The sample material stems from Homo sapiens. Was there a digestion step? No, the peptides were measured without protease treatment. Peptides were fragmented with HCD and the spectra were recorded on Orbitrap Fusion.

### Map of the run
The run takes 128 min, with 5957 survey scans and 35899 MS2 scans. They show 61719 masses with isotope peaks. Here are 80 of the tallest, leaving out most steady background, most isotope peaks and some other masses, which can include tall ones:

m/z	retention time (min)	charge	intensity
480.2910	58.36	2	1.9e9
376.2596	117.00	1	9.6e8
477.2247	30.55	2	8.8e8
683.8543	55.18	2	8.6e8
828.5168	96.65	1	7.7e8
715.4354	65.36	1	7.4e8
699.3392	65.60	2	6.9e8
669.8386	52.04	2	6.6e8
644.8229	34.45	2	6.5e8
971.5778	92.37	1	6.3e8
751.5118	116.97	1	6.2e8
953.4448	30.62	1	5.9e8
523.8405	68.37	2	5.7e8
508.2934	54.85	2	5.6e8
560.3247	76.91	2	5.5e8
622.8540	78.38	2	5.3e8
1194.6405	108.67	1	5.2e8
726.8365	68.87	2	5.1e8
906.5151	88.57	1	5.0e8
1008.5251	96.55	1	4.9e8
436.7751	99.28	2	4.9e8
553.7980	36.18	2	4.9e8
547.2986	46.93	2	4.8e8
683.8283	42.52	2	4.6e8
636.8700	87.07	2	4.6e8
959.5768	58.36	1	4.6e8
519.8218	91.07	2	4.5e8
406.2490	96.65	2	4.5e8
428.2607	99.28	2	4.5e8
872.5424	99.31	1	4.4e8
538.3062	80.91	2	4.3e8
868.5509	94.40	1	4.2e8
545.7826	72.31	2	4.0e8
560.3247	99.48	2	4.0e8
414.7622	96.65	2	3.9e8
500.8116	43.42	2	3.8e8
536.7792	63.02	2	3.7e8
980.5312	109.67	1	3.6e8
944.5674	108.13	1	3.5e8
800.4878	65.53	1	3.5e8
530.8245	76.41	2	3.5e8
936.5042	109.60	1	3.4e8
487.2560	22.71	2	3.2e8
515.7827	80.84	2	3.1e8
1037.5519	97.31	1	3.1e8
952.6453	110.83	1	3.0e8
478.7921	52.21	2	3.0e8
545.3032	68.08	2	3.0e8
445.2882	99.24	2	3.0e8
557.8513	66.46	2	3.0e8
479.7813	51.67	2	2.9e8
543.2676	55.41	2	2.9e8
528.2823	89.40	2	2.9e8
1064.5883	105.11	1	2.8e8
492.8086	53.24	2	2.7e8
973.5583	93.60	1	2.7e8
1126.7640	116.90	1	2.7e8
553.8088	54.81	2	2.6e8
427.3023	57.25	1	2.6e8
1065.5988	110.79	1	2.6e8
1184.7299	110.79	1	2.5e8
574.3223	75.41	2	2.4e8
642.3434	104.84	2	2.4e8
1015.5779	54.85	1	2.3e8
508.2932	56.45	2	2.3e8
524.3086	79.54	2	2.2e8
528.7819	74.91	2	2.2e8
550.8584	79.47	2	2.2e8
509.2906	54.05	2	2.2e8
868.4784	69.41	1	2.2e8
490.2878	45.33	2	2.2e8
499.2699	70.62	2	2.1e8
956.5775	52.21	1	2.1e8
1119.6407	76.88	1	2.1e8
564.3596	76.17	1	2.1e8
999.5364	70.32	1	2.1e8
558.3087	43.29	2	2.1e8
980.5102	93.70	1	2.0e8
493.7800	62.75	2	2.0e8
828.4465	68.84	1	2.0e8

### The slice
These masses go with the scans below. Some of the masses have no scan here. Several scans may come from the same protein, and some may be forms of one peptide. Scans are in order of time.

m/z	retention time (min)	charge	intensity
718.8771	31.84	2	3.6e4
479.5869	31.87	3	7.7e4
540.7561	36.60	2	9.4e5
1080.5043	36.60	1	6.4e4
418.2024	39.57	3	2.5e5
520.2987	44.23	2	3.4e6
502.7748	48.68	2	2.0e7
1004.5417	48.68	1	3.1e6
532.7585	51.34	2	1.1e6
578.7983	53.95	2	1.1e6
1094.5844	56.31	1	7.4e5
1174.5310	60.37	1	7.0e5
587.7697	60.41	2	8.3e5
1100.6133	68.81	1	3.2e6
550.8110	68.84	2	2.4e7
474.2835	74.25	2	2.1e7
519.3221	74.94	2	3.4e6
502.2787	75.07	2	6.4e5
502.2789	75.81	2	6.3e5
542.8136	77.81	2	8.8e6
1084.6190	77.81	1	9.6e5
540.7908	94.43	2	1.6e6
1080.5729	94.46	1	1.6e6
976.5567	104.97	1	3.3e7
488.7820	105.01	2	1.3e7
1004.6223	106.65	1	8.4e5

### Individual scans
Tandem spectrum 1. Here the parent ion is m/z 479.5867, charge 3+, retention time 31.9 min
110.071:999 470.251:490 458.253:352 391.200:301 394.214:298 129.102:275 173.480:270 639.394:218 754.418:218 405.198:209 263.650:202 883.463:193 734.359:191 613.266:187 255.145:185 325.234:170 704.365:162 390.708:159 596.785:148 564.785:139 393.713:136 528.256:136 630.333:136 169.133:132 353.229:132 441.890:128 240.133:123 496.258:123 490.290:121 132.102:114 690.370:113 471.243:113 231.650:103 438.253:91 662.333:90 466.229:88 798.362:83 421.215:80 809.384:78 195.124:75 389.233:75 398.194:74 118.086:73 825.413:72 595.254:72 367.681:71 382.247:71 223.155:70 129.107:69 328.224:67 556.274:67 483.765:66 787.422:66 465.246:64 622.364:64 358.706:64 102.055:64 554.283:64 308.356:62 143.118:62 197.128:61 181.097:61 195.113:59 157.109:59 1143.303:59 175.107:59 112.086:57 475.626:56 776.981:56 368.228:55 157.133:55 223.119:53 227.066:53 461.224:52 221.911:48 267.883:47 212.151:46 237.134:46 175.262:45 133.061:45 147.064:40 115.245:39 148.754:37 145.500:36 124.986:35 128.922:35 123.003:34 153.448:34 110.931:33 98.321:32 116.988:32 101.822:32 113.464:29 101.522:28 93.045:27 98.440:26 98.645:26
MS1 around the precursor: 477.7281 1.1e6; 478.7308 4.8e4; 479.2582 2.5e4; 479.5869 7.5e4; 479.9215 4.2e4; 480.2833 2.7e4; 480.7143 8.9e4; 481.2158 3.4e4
Possible peptides:
#1 RM(+15.99)IHEDTRHLL	firm
Protein: Pogo transposable element with ZNF domain (POGZ, Q7Z3K3)
Explained peaks:
132.102,y1
382.247,y3
639.394,y5
754.418,y6
883.463,y7
554.283,b4
798.362,b6
528.256,b8++
596.785,b9++
622.364,y5-NH3
353.229,b3-CH4SO
490.290,b4-CH4SO
734.359,b6-CH4SO
389.233,a3
458.253,precursor-CH4SO+++
102.055,immonium E
110.071,immonium H
112.086,immonium R-NH3

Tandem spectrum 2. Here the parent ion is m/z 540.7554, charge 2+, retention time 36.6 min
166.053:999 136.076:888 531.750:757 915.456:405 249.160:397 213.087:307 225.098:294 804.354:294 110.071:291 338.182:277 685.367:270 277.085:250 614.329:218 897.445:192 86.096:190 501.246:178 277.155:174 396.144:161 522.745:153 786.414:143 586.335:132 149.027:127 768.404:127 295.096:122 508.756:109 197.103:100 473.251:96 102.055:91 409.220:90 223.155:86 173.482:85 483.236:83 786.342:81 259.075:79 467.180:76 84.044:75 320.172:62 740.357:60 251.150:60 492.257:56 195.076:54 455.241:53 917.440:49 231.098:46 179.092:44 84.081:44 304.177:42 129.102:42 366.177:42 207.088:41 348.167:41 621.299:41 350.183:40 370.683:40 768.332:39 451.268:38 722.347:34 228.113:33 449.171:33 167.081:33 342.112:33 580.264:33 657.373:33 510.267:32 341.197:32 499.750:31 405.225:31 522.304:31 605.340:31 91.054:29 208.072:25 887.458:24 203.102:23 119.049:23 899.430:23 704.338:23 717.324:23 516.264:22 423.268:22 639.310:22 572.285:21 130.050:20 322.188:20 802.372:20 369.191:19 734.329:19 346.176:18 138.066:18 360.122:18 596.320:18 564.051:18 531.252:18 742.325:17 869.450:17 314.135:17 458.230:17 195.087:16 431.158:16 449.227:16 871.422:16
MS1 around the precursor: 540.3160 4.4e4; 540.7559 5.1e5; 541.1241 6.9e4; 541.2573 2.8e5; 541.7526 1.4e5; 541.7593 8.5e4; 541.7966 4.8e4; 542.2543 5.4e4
Possible peptides:
#1 YLSHIATEM(+15.99)	firm
Protein: Zinc finger and BTB domain-containing protein 25 (ZBTB25, P24278)
Explained peaks:
166.053,y1
295.096,y2
396.144,y3
467.180,y4
580.264,y5
717.324,y6
804.354,y7
917.440,y8
277.155,b2
501.246,b4
614.329,b5
685.367,b6
786.414,b7
915.456,b8
458.230,b8++
231.098,y2-CH4SO
277.085,y2-H2O
449.171,y4-H2O
516.264,y5-CH4SO
740.357,y7-CH4SO
786.342,y7-H2O
899.430,y8-H2O
346.176,b3-H2O
483.236,b4-H2O
596.320,b5-H2O
768.404,b7-H2O
897.445,b8-H2O
449.227,b8-H2O++
249.160,a2
473.251,a4
586.335,a5
657.373,a6
887.458,a8
508.756,precursor-CH4SO++
531.750,precursor-H2O++
197.103,internal SH-CO
207.088,internal SH-H2O
223.155,internal HI-CO
225.098,internal SH
251.150,internal HI
320.172,internal LSH-H2O
322.188,internal HIA
338.182,internal LSH
409.220,internal SHIA
451.268,internal LSHI
84.044,immonium E-H2O
86.096,immonium L/I
102.055,immonium E
110.071,immonium H
136.076,immonium Y

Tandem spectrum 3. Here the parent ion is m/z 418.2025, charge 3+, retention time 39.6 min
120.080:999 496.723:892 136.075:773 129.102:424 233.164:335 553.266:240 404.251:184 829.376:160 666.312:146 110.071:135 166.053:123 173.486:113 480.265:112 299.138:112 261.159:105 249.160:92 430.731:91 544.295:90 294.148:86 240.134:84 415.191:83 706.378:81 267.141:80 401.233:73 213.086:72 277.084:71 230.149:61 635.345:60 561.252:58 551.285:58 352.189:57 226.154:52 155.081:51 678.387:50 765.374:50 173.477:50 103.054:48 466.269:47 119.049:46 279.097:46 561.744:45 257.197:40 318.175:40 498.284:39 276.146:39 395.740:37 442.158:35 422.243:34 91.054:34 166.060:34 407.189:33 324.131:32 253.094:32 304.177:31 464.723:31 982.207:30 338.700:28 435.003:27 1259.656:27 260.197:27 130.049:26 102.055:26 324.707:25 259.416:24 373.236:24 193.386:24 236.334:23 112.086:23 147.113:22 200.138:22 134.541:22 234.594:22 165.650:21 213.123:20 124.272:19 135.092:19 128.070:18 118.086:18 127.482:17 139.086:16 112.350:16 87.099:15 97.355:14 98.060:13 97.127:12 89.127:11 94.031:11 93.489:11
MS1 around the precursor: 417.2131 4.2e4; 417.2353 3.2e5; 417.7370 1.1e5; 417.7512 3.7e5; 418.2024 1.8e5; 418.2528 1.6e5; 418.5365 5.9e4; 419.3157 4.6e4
Possible peptides:
#1 FLYYDEKKM(+15.99)	firm
Protein: Hypoxia-inducible factor 1-alpha inhibitor (HIF1AN, Q9NWT6)
Explained peaks:
166.053,y1
294.148,y2
422.243,y3
551.285,y4
276.146,y4++
666.312,y5
829.376,y6
415.191,y6++
496.723,y7++
553.266,y8++
261.159,b2
230.149,y2-CH4SO
267.141,y4-H2O++
765.374,y6-CH4SO
464.723,y7-CH4SO++
233.164,a2
257.197,internal KK
279.097,internal YD
442.158,internal YYD
102.055,immonium E
120.080,immonium F
136.075,immonium Y

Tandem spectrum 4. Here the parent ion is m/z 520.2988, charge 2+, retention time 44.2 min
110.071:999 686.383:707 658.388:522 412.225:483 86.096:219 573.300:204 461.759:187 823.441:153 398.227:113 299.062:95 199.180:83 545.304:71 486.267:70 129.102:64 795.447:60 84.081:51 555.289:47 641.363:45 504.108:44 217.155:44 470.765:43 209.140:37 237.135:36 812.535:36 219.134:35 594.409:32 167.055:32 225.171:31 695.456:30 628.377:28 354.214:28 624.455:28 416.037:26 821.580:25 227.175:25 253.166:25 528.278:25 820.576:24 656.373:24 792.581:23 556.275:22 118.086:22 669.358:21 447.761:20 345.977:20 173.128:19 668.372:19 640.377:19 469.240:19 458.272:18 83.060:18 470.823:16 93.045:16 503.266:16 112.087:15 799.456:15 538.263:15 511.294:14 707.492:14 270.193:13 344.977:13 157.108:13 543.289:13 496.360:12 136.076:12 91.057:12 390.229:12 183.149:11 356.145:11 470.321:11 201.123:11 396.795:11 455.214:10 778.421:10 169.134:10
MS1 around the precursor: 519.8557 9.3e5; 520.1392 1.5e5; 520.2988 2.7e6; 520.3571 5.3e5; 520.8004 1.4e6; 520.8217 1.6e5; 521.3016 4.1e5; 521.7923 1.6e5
Possible peptides:
#1 RLSESLHVV	firm
Protein: Biorientation of chromosomes in cell division protein 1-like 1 (BOD1L1, Q8NFC6)
Explained peaks:
118.086,y1
217.155,y2
354.214,y3
270.193,b2
486.267,b4
573.300,b5
686.383,b6
823.441,b7
412.225,b7++
461.759,b8++
253.166,b2-NH3
469.240,b4-NH3
555.289,b5-H2O
556.275,b5-NH3
668.372,b6-H2O
669.358,b6-NH3
458.272,a4
545.304,a5
658.388,a6
795.447,a7
511.294,precursor-H2O++
173.128,internal LS-CO
201.123,internal LS
209.140,internal HV-CO
237.135,internal HV
86.096,immonium L/I
110.071,immonium H
112.087,immonium R-NH3
Probably co-isolated: LIIRKPVTV (2+), giving y2 219.134, b2 227.175, b4 496.360, b5 624.455, y7 812.535, b7 820.576

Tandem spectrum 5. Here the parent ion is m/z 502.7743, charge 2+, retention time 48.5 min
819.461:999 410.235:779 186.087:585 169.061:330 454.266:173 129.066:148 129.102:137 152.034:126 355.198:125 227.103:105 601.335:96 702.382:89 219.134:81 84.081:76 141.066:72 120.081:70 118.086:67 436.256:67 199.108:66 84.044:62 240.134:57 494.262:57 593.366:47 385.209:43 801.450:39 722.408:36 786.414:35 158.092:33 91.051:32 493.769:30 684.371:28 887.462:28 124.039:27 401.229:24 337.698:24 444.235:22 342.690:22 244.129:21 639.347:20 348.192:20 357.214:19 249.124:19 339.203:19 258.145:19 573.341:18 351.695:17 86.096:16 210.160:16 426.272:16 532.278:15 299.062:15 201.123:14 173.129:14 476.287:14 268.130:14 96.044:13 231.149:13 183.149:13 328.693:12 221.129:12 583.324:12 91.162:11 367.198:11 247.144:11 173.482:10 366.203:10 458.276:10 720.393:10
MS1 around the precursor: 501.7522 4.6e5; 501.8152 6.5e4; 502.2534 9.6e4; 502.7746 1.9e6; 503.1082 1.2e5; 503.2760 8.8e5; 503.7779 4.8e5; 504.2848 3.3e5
Possible peptides:
#1 GQPEKVFTV	firm
Protein: Synaptic vesicle glycoprotein 2C (SV2C, Q496J9)
Explained peaks:
118.086,y1
219.134,y2
366.203,y3
593.366,y5
722.408,y6
819.461,y7
410.235,y7++
186.087,b2
639.347,b6
786.414,b7
887.462,b8
444.235,b8++
201.123,y2-H2O
348.192,y3-H2O
801.450,y7-H2O
401.229,y7-H2O++
169.061,b2-NH3
158.092,a2
493.769,precursor-H2O++
494.262,precursor-NH3++
199.108,internal PE-CO
221.129,internal FT-CO
227.103,internal PE
240.134,internal EK-H2O
247.144,internal VF
249.124,internal FT
258.145,internal EK
339.203,internal EKV-H2O
355.198,internal PEK
357.214,internal EKV
454.266,internal PEKV
476.287,internal KVFT
601.335,internal PEKVF
702.382,internal PEKVFT
84.044,immonium E-H2O
84.081,immonium K-NH3
120.081,immonium F

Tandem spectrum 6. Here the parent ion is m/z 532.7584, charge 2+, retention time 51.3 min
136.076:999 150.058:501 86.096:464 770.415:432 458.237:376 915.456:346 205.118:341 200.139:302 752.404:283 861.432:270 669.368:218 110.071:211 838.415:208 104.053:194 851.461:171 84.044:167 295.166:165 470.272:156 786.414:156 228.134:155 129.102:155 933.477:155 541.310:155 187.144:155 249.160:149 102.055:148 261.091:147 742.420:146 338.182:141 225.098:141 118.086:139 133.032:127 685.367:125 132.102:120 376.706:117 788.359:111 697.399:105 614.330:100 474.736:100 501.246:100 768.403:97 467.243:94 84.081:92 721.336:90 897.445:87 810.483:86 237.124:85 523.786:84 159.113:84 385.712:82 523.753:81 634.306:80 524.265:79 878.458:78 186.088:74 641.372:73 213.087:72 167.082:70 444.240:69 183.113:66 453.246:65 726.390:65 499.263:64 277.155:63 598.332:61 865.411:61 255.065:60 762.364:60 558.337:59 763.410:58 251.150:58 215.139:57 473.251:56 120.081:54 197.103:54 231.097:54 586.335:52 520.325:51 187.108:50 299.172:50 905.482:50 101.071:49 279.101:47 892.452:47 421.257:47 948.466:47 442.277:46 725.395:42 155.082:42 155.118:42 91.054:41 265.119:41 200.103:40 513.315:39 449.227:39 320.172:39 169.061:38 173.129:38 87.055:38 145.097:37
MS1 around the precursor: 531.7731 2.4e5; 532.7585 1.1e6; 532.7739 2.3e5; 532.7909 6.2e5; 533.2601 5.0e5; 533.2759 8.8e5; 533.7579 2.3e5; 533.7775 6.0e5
Compared with scan 2, this peptide measures about 15.99 Da lighter. Recurring here: that scan's b2, b4, b5, b6, b7, b8 and b8++. Shifted by that mass: scan 2's y1 to 150.058, y2 to 279.101, y7 to 788.359.
Possible peptides:
#1 YLSHIATEM	firm
Protein: Zinc finger and BTB domain-containing protein 25 (ZBTB25, P24278)
Explained peaks:
150.058,y1
279.101,y2
788.359,y7
277.155,b2
501.246,b4
614.330,b5
685.367,b6
786.414,b7
915.456,b8
458.237,b8++
261.091,y2-H2O
768.403,b7-H2O
897.445,b8-H2O
449.227,b8-H2O++
249.160,a2
473.251,a4
586.335,a5
523.753,precursor-H2O++
320.172,internal LSH-H2O
338.182,internal LSH
84.044,immonium E-H2O
86.096,immonium L/I
102.055,immonium E
104.053,immonium M
110.071,immonium H
136.076,immonium Y
Probably co-isolated: RLAEAQTYL (2+), giving y1 132.102, y2 295.166, b4 470.272, b5 541.310, b6 669.368, b7 770.415, b8 933.477

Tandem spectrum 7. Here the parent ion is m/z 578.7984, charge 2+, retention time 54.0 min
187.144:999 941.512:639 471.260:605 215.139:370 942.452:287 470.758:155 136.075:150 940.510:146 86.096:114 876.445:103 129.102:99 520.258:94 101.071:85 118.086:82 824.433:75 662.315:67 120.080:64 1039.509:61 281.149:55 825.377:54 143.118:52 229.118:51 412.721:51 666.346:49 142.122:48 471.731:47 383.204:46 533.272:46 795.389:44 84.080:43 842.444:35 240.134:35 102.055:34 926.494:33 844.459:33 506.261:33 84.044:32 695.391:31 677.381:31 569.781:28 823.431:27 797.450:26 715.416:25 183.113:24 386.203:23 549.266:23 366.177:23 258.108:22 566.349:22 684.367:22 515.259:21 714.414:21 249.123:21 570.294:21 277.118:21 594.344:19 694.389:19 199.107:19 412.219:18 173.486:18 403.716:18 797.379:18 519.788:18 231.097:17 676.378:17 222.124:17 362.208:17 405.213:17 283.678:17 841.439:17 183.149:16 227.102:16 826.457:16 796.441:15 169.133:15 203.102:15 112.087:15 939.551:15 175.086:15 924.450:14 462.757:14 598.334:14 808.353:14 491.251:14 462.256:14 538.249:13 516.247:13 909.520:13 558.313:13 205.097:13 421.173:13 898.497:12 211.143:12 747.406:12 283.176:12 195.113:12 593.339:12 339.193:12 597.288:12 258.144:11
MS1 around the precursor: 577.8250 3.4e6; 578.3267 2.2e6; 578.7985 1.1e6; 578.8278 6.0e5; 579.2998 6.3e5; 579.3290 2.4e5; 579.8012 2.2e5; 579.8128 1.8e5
Possible peptides:
#1 TIFEKQEYV	firm
Protein: Dihydropyrimidine dehydrogenase [NADP(+)] (DPYD, Q12882)
Explained peaks:
118.086,y1
281.149,y2
538.249,y4
666.346,y5
795.389,y6
942.452,y7
471.731,y7++
215.139,b2
362.208,b3
491.251,b4
747.406,b6
876.445,b7
1039.509,b8
520.258,b8++
924.450,y7-H2O
187.144,a2
240.134,internal EK-H2O
249.123,internal FE-CO
258.108,internal QE
258.144,internal EK
277.118,internal FE
386.203,internal EKQ
405.213,internal FEK
421.173,internal QEY
533.272,internal FEKQ
549.266,internal KQEY
84.044,immonium E-H2O
84.080,immonium K-NH3
86.096,immonium L/I
101.071,immonium Q
102.055,immonium E
120.080,immonium F
136.075,immonium Y
Probably co-isolated: TLPERPLTEV (2+), giving y5 558.313, b6 694.389, y6 714.414, y8 940.510

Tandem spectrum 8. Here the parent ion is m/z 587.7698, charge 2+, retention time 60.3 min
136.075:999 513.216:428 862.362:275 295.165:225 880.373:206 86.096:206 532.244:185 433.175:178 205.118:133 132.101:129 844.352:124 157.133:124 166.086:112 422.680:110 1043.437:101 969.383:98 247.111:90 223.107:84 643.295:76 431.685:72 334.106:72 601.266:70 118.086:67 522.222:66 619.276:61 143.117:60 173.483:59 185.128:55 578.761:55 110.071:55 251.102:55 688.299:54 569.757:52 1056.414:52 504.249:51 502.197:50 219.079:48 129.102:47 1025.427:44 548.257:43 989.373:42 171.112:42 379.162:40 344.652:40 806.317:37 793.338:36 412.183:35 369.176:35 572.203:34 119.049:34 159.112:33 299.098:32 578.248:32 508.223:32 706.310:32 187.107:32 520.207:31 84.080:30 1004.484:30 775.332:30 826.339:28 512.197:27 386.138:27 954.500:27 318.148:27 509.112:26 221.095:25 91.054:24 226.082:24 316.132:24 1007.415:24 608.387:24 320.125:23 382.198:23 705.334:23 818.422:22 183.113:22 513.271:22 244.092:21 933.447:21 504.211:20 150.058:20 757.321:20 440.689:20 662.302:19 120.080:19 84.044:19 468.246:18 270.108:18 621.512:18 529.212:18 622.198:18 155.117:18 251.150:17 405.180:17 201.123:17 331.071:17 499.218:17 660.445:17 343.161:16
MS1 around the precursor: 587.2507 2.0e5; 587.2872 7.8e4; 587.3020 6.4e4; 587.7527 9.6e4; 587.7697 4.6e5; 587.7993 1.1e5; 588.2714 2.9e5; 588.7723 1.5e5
Possible peptides:
#1 VM(+15.99)ADVSSSSYL	firm
Protein: Protein strawberry notch homolog 2 (SBNO2, Q9Y2G9)
Explained peaks:
132.101,y1
295.165,y2
382.198,y3
643.295,y6
247.111,b2
318.148,b3
433.175,b4
532.244,b5
619.276,b6
706.310,b7
793.338,b8
880.373,b9
1043.437,b10
183.113,b2-CH4SO
369.176,b4-CH4SO
468.246,b5-CH4SO
601.266,b6-H2O
688.299,b7-H2O
775.332,b8-H2O
862.362,b9-H2O
1025.427,b10-H2O
405.180,a4
504.249,a5
578.761,precursor-H2O++
159.112,internal VS-CO
187.107,internal VS
219.079,internal M(+15.99)A
223.107,internal SY-CO
251.102,internal SY
334.106,internal M(+15.99)AD
86.096,immonium L/I
136.075,immonium Y

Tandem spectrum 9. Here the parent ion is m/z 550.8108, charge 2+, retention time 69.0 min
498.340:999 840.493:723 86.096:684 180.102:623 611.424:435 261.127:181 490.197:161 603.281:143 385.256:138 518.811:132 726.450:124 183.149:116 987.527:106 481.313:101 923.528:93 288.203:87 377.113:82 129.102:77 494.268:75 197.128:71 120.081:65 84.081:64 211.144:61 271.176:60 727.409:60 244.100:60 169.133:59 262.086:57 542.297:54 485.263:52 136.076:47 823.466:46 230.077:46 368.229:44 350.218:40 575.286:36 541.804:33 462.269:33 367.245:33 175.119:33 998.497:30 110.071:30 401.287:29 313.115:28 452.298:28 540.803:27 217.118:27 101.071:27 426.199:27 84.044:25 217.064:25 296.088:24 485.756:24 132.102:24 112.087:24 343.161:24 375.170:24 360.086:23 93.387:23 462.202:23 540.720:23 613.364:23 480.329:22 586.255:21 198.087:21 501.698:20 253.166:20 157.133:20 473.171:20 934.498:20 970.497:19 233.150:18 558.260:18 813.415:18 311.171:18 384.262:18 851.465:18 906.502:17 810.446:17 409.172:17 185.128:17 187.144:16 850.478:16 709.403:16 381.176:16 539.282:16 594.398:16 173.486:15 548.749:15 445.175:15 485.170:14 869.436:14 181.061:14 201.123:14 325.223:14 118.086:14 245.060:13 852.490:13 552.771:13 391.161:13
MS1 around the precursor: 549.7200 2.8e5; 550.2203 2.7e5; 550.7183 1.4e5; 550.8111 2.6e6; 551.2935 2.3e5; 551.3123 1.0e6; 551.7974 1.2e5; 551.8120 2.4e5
Possible peptides:
#1 IM(+15.99)NDIPIRL	firm
Protein: mRNA (2'-O-methyladenosine-N(6)-)-methyltransferase (PCIF1, Q9H4Z3)
Explained peaks:
132.102,y1
288.203,y2
401.287,y3
498.340,y4
611.424,y5
726.450,y6
840.493,y7
987.527,y8
494.268,y8++
261.127,b2
375.170,b3
490.197,b4
603.281,b5
813.415,b7
485.263,b8++
271.176,y2-NH3
384.262,y3-NH3
480.329,y4-H2O
481.313,y4-NH3
594.398,y5-NH3
823.466,y7-NH3
923.528,y8-CH4SO
970.497,y8-NH3
462.269,y8-CH4SO++
485.756,y8-NH3++
197.128,b2-CH4SO
311.171,b3-CH4SO
426.199,b4-CH4SO
473.171,b4-NH3
539.282,b5-CH4SO
586.255,b5-NH3
462.202,a4
575.286,a5
518.811,precursor-CH4SO++
541.804,precursor-H2O++
542.297,precursor-NH3++
183.149,internal IP-CO
211.144,internal IP
230.077,internal ND
262.086,internal M(+15.99)N
343.161,internal NDI
367.245,internal PIR
377.113,internal M(+15.99)ND
86.096,immonium L/I
112.087,immonium R-NH3

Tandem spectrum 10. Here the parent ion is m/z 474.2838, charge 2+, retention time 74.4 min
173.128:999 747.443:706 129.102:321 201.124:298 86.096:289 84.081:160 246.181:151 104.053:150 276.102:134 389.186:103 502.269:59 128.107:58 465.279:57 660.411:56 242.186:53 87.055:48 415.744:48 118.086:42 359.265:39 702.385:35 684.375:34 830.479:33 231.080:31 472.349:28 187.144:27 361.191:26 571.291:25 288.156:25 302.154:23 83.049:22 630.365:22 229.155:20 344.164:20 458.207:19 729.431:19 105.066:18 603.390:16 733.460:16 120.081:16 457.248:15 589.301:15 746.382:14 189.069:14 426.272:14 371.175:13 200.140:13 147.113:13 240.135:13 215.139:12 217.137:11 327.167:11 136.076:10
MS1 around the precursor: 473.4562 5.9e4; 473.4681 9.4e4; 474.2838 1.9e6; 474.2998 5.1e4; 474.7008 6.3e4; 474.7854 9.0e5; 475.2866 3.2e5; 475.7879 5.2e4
Possible peptides:
#1 SISGMLLKV	firm
Protein: Antigen peptide transporter 1 (TAP1, Q03518)
Explained peaks:
118.086,y1
246.181,y2
359.265,y3
472.349,y4
603.390,y5
660.411,y6
747.443,y7
201.124,b2
288.156,b3
589.301,b6
702.385,b7
830.479,b8
415.744,b8++
229.155,y2-NH3
729.431,y7-H2O
327.167,b4-H2O
458.207,b5-H2O
571.291,b6-H2O
684.375,b7-H2O
173.128,a2
465.279,precursor-H2O++
189.069,internal GM
242.186,internal LK
276.102,internal SGM
302.154,internal GML
389.186,internal ISGM
84.081,immonium K-NH3
86.096,immonium L/I
104.053,immonium M

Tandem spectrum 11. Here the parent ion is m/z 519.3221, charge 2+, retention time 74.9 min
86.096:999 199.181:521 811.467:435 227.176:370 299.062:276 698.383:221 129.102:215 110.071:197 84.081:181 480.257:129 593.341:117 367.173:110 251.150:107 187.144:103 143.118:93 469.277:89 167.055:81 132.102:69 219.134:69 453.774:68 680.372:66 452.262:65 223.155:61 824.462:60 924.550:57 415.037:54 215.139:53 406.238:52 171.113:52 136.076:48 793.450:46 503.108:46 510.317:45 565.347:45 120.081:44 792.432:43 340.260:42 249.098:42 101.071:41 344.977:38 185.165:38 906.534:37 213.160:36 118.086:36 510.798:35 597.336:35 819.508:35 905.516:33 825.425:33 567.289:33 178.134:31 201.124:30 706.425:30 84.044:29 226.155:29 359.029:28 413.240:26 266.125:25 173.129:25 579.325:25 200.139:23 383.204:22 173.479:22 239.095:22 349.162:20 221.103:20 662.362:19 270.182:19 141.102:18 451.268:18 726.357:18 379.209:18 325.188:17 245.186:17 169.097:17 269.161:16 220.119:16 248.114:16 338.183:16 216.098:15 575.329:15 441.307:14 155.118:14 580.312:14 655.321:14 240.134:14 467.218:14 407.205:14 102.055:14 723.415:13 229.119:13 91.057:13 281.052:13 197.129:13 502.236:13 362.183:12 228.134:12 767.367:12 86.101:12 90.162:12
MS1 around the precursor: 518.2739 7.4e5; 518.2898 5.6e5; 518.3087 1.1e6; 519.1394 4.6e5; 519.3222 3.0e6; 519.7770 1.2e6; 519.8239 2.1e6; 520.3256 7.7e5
Possible peptides:
#1 LLITQHLSL	firm
Protein: Antigen peptide transporter 1 (TAP1, Q03518)
Explained peaks:
132.102,y1
219.134,y2
469.277,y4
597.336,y5
698.383,y6
811.467,y7
406.238,y7++
924.550,y8
227.176,b2
340.260,b3
441.307,b4
706.425,b6
819.508,b7
906.534,b8
453.774,b8++
201.124,y2-H2O
451.268,y4-H2O
579.325,y5-H2O
580.312,y5-NH3
680.372,y6-H2O
793.450,y7-H2O
199.181,a2
510.317,precursor-H2O++
187.144,internal IT-CO
197.129,internal IT-H2O
215.139,internal IT
223.155,internal HL-CO
251.150,internal HL
266.125,internal QH
338.183,internal HLS
349.162,internal TQH-H2O
367.173,internal TQH
379.209,internal QHL
480.257,internal ITQH
84.044,immonium Q-NH3
86.096,immonium L/I
101.071,immonium Q
110.071,immonium H

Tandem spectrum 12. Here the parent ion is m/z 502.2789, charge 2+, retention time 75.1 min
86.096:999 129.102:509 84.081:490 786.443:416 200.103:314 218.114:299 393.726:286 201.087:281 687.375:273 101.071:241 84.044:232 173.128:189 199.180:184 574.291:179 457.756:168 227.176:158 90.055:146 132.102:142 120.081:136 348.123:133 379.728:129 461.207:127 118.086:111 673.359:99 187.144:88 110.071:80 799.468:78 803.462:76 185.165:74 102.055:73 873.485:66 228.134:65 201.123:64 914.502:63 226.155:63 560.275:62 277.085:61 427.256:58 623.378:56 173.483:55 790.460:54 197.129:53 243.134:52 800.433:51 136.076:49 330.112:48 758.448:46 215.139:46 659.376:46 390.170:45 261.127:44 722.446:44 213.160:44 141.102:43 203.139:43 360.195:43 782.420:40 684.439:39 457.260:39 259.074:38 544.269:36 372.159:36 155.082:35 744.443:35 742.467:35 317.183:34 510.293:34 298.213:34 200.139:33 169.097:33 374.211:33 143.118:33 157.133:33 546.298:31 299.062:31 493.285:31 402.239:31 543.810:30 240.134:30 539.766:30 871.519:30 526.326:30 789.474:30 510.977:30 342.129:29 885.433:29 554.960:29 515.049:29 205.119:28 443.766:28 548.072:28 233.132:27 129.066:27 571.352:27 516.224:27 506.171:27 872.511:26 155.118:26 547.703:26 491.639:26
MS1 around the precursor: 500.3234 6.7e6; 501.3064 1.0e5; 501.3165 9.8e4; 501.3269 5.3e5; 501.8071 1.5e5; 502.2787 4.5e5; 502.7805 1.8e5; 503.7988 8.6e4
Possible peptides:
#1 LLAEM(+15.99)LVQA	firm
Protein: DNA-directed RNA polymerase, mitochondrial (POLRMT, O00411)
Explained peaks:
90.055,y1
218.114,y2
317.183,y3
227.176,b2
298.213,b3
427.256,b4
574.291,b5
687.375,b6
786.443,b7
914.502,b8
200.103,y2-H2O
201.087,y2-NH3
560.275,y5-NH3
510.293,b5-CH4SO
623.378,b6-CH4SO
722.446,b7-CH4SO
199.180,a2
546.298,a5
659.376,a6
758.448,a7
330.112,internal AEM(+15.99)-H2O
348.123,internal AEM(+15.99)
360.195,internal M(+15.99)LV
372.159,internal EM(+15.99)L-H2O
390.170,internal EM(+15.99)L
461.207,internal LAEM(+15.99)
84.044,immonium E-H2O
86.096,immonium L/I
101.071,immonium Q
102.055,immonium E
Probably co-isolated: SLTRLLDSV (2+), giving y1 118.086, b2 201.123, y2 205.119, b5 571.352, b6 684.439, b7 799.468, y7 803.462

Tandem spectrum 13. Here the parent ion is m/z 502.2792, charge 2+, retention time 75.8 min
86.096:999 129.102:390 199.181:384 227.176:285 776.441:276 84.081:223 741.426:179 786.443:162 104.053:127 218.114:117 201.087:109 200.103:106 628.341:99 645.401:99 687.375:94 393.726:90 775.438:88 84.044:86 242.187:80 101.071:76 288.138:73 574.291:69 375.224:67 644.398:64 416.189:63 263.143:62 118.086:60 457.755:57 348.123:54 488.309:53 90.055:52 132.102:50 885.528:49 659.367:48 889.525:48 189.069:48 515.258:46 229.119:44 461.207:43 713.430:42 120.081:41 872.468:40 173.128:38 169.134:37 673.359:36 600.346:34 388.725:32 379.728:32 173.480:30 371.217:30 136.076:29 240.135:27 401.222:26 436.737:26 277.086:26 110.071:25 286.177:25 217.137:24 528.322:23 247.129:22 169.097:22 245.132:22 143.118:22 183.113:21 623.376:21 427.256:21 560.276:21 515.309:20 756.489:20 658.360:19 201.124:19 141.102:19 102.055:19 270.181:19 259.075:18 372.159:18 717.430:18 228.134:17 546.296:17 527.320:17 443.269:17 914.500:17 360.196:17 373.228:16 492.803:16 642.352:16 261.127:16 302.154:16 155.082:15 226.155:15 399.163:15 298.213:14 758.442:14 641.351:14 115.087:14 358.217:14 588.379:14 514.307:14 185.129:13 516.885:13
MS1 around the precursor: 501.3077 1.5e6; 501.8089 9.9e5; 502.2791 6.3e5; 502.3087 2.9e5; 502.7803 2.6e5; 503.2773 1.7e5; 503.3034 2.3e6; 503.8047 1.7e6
Same precursor as scan 12. The peaks in common include that scan's b3, b4, b5, b6, b7, b8, y1 and y2.
Possible peptides:
#1 LLAEM(+15.99)LVQA	firm
Protein: DNA-directed RNA polymerase, mitochondrial (POLRMT, O00411)
Explained peaks:
90.055,y1
218.114,y2
227.176,b2
298.213,b3
427.256,b4
574.291,b5
687.375,b6
786.443,b7
914.500,b8
200.103,y2-H2O
201.087,y2-NH3
560.276,y5-NH3
623.376,b6-CH4SO
199.181,a2
546.296,a5
348.123,internal AEM(+15.99)
360.196,internal M(+15.99)LV
461.207,internal LAEM(+15.99)
84.044,immonium E-H2O
86.096,immonium L/I
101.071,immonium Q
102.055,immonium E
104.053,immonium M
Probably co-isolated: ILMGVLKEV (2+), giving y1 118.086, y2 247.129, b3 358.217, y3 375.224, y4 488.309, b5 514.307, y6 644.398, y7 775.438

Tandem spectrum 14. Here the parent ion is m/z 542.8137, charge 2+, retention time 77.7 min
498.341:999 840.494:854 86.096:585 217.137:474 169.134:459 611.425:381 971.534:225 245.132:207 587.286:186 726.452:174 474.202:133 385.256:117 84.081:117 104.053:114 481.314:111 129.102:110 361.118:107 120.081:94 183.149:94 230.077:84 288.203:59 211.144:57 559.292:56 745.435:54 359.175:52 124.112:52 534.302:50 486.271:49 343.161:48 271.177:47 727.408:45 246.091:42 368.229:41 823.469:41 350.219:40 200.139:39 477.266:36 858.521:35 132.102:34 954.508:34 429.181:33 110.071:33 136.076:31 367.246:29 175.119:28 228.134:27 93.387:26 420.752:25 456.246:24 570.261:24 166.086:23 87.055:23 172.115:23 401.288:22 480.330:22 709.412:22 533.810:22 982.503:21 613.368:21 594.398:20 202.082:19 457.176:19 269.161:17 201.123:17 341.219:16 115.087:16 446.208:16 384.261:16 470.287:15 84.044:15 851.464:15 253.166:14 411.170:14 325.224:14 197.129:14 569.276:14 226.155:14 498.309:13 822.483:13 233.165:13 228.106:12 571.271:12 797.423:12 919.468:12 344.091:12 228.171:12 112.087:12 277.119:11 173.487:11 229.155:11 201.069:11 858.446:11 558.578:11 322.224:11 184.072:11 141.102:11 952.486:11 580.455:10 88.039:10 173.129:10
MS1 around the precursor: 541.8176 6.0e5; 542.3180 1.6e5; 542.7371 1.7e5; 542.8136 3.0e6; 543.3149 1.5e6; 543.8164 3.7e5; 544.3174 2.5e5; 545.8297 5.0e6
Against scan 9, the neutral mass is about 15.99 Da lighter. Recurring here: that scan's y1, y2, y3, y4, y5, y6 and y7. Shifted by that mass: scan 9's b2 to 245.132, b3 to 359.175, b4 to 474.202, b5 to 587.286, b7 to 797.423.
Possible peptides:
#1 IMNDIPIRL	firm
Protein: mRNA (2'-O-methyladenosine-N(6)-)-methyltransferase (PCIF1, Q9H4Z3)
Explained peaks:
132.102,y1
288.203,y2
401.288,y3
498.341,y4
611.425,y5
726.452,y6
840.494,y7
420.752,y7++
971.534,y8
486.271,y8++
245.132,b2
359.175,b3
474.202,b4
587.286,b5
797.423,b7
477.266,b8++
271.177,y2-NH3
384.261,y3-NH3
480.330,y4-H2O
481.314,y4-NH3
594.398,y5-NH3
822.483,y7-H2O
823.469,y7-NH3
954.508,y8-NH3
457.176,b4-NH3
569.276,b5-H2O
570.261,b5-NH3
217.137,a2
446.208,a4
559.292,a5
533.810,precursor-H2O++
534.302,precursor-NH3++
183.149,internal IP-CO
202.082,internal ND-CO
211.144,internal IP
230.077,internal ND
246.091,internal MN
343.161,internal NDI
361.118,internal MND
367.246,internal PIR
86.096,immonium L/I
87.055,immonium N
88.039,immonium D
104.053,immonium M
112.087,immonium R-NH3

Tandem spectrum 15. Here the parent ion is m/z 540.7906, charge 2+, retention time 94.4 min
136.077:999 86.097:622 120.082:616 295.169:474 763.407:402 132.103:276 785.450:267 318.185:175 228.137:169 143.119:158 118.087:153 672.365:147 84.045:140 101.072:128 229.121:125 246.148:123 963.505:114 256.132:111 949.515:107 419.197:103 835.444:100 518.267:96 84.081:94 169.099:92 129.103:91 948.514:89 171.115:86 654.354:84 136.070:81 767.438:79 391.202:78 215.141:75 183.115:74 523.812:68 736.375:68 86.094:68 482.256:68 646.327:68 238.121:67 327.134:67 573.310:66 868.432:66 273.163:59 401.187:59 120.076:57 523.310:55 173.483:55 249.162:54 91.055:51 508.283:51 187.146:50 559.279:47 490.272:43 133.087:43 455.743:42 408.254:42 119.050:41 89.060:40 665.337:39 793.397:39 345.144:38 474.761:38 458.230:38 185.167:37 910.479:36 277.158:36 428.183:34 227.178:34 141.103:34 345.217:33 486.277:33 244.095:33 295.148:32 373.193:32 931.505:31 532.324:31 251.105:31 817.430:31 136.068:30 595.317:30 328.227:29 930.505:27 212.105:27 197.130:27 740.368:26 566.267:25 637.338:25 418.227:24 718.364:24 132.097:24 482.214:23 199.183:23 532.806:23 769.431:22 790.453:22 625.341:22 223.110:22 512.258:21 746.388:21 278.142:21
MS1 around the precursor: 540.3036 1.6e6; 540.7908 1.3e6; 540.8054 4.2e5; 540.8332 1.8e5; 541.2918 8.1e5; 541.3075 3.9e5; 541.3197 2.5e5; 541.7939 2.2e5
Possible peptides:
#1 GLFPASYVQV	good
#2 GIFPASYVQV	speculative
The I/L forms fit the peaks equally well.
Protein: Sorting nexin-18 (SNX18, Q96RF0) (or a close relative)
Explained peaks, taking the likeliest candidate:
118.087,y1
246.148,y2
345.217,y3
508.283,y4
595.317,y5
763.407,y7
910.479,y8
171.115,b2
318.185,b3
486.277,b5
573.310,b6
736.375,b7
835.444,b8
963.505,b9
228.137,y2-H2O
229.121,y2-NH3
490.272,y4-H2O
718.364,b7-H2O
817.430,b8-H2O
143.119,a2
141.103,internal PA-CO
169.099,internal PA
223.110,internal SY-CO
238.121,internal PAS-H2O
251.105,internal SY
256.132,internal PAS
391.202,internal YVQ
419.197,internal PASY
518.267,internal PASYV
646.327,internal PASYVQ
84.045,immonium Q-NH3
86.097,immonium L/I
101.072,immonium Q
120.082,immonium F
136.077,immonium Y

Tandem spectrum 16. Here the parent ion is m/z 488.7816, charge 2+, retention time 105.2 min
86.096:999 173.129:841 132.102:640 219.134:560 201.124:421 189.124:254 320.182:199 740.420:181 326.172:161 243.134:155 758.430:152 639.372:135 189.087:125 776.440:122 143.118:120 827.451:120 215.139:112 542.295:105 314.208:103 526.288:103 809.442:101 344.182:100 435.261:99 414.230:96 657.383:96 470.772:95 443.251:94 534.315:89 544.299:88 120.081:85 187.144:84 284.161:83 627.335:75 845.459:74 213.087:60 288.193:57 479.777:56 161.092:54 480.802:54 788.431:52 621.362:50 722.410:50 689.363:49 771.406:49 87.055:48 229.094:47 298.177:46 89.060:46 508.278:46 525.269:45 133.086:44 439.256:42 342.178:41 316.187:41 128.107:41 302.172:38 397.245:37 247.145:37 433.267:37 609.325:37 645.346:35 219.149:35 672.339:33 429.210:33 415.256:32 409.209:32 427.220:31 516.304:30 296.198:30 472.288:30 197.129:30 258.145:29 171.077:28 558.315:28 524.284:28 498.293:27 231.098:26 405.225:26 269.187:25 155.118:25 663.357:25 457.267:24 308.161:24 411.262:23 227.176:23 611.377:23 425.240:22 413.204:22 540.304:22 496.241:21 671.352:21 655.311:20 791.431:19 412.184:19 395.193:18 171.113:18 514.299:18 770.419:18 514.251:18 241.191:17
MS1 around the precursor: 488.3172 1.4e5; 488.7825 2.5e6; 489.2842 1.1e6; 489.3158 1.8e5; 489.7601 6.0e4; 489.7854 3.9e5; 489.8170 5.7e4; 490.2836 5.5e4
Possible peptides:
#1 SILETITSL	firm
Protein: Biorientation of chromosomes in cell division protein 1-like 1 (BOD1L1, Q8NFC6)
Explained peaks:
132.102,y1
219.134,y2
320.182,y3
433.267,y4
534.315,y5
663.357,y6
776.440,y7
201.124,b2
314.208,b3
443.251,b4
544.299,b5
657.383,b6
758.430,b7
845.459,b8
302.172,y3-H2O
415.256,y4-H2O
516.304,y5-H2O
645.346,y6-H2O
296.198,b3-H2O
425.240,b4-H2O
526.288,b5-H2O
639.372,b6-H2O
740.420,b7-H2O
827.451,b8-H2O
173.129,a2
479.777,precursor-H2O++
161.092,internal TS-CO
171.077,internal TS-H2O
187.144,internal TI-CO
189.087,internal TS
197.129,internal TI-H2O
213.087,internal ET-H2O
215.139,internal TI
227.176,internal IL
231.098,internal ET
243.134,internal LE
298.177,internal TIT-H2O
316.187,internal TIT
326.172,internal LET-H2O
344.182,internal LET
457.267,internal ILET
86.096,immonium L/I

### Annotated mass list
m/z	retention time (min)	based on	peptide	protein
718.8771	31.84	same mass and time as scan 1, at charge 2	RM(+15.99)IHEDTRHLL	POGZ
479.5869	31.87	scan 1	RM(+15.99)IHEDTRHLL	POGZ
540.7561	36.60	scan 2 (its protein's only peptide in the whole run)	YLSHIATEM(+15.99)	ZBTB25 (rests on one peptide)
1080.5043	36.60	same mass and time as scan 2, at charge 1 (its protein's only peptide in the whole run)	YLSHIATEM(+15.99)	ZBTB25 (rests on one peptide)
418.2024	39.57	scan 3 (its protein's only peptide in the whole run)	FLYYDEKKM(+15.99)	HIF1AN (rests on one peptide)
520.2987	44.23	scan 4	RLSESLHVV	BOD1L1
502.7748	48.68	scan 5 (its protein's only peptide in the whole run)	GQPEKVFTV	SV2C (rests on one peptide)
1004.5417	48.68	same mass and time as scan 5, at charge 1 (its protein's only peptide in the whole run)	GQPEKVFTV	SV2C (rests on one peptide)
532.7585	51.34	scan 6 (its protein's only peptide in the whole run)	YLSHIATEM	ZBTB25 (rests on one peptide)
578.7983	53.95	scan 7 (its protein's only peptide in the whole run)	TIFEKQEYV	DPYD (rests on one peptide)
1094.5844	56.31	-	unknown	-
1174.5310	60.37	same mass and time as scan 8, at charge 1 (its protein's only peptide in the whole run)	VM(+15.99)ADVSSSSYL	SBNO2 (rests on one peptide)
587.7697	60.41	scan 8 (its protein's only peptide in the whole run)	VM(+15.99)ADVSSSSYL	SBNO2 (rests on one peptide)
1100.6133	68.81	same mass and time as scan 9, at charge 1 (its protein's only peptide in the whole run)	IM(+15.99)NDIPIRL	PCIF1 (rests on one peptide)
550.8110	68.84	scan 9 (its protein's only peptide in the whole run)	IM(+15.99)NDIPIRL	PCIF1 (rests on one peptide)
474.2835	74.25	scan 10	SISGMLLKV	TAP1
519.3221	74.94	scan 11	LLITQHLSL	TAP1
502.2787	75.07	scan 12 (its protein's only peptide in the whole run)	LLAEM(+15.99)LVQA	POLRMT (rests on one peptide)
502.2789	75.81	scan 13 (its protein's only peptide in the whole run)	LLAEM(+15.99)LVQA	POLRMT (rests on one peptide)
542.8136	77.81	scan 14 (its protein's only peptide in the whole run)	IMNDIPIRL	PCIF1 (rests on one peptide)
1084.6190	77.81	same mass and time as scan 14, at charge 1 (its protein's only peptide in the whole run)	IMNDIPIRL	PCIF1 (rests on one peptide)
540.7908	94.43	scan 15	GLFPASYVQV	SNX18 (or a close relative)
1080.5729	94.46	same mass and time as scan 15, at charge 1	GLFPASYVQV	SNX18 (or a close relative)
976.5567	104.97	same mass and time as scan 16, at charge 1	SILETITSL	BOD1L1
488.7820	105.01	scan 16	SILETITSL	BOD1L1
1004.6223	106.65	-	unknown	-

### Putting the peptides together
- Scans 4 and 16: 2 peptides of Biorientation of chromosomes in cell division protein 1-like 1 (BOD1L1, Q8NFC6). These scans cover residues 203-211 and 633-641 of its 3051 residues.
- Scans 10 and 11: 2 peptides of Antigen peptide transporter 1 (TAP1, Q03518). These scans cover residues 416-424 and 697-705 of its 748 residues.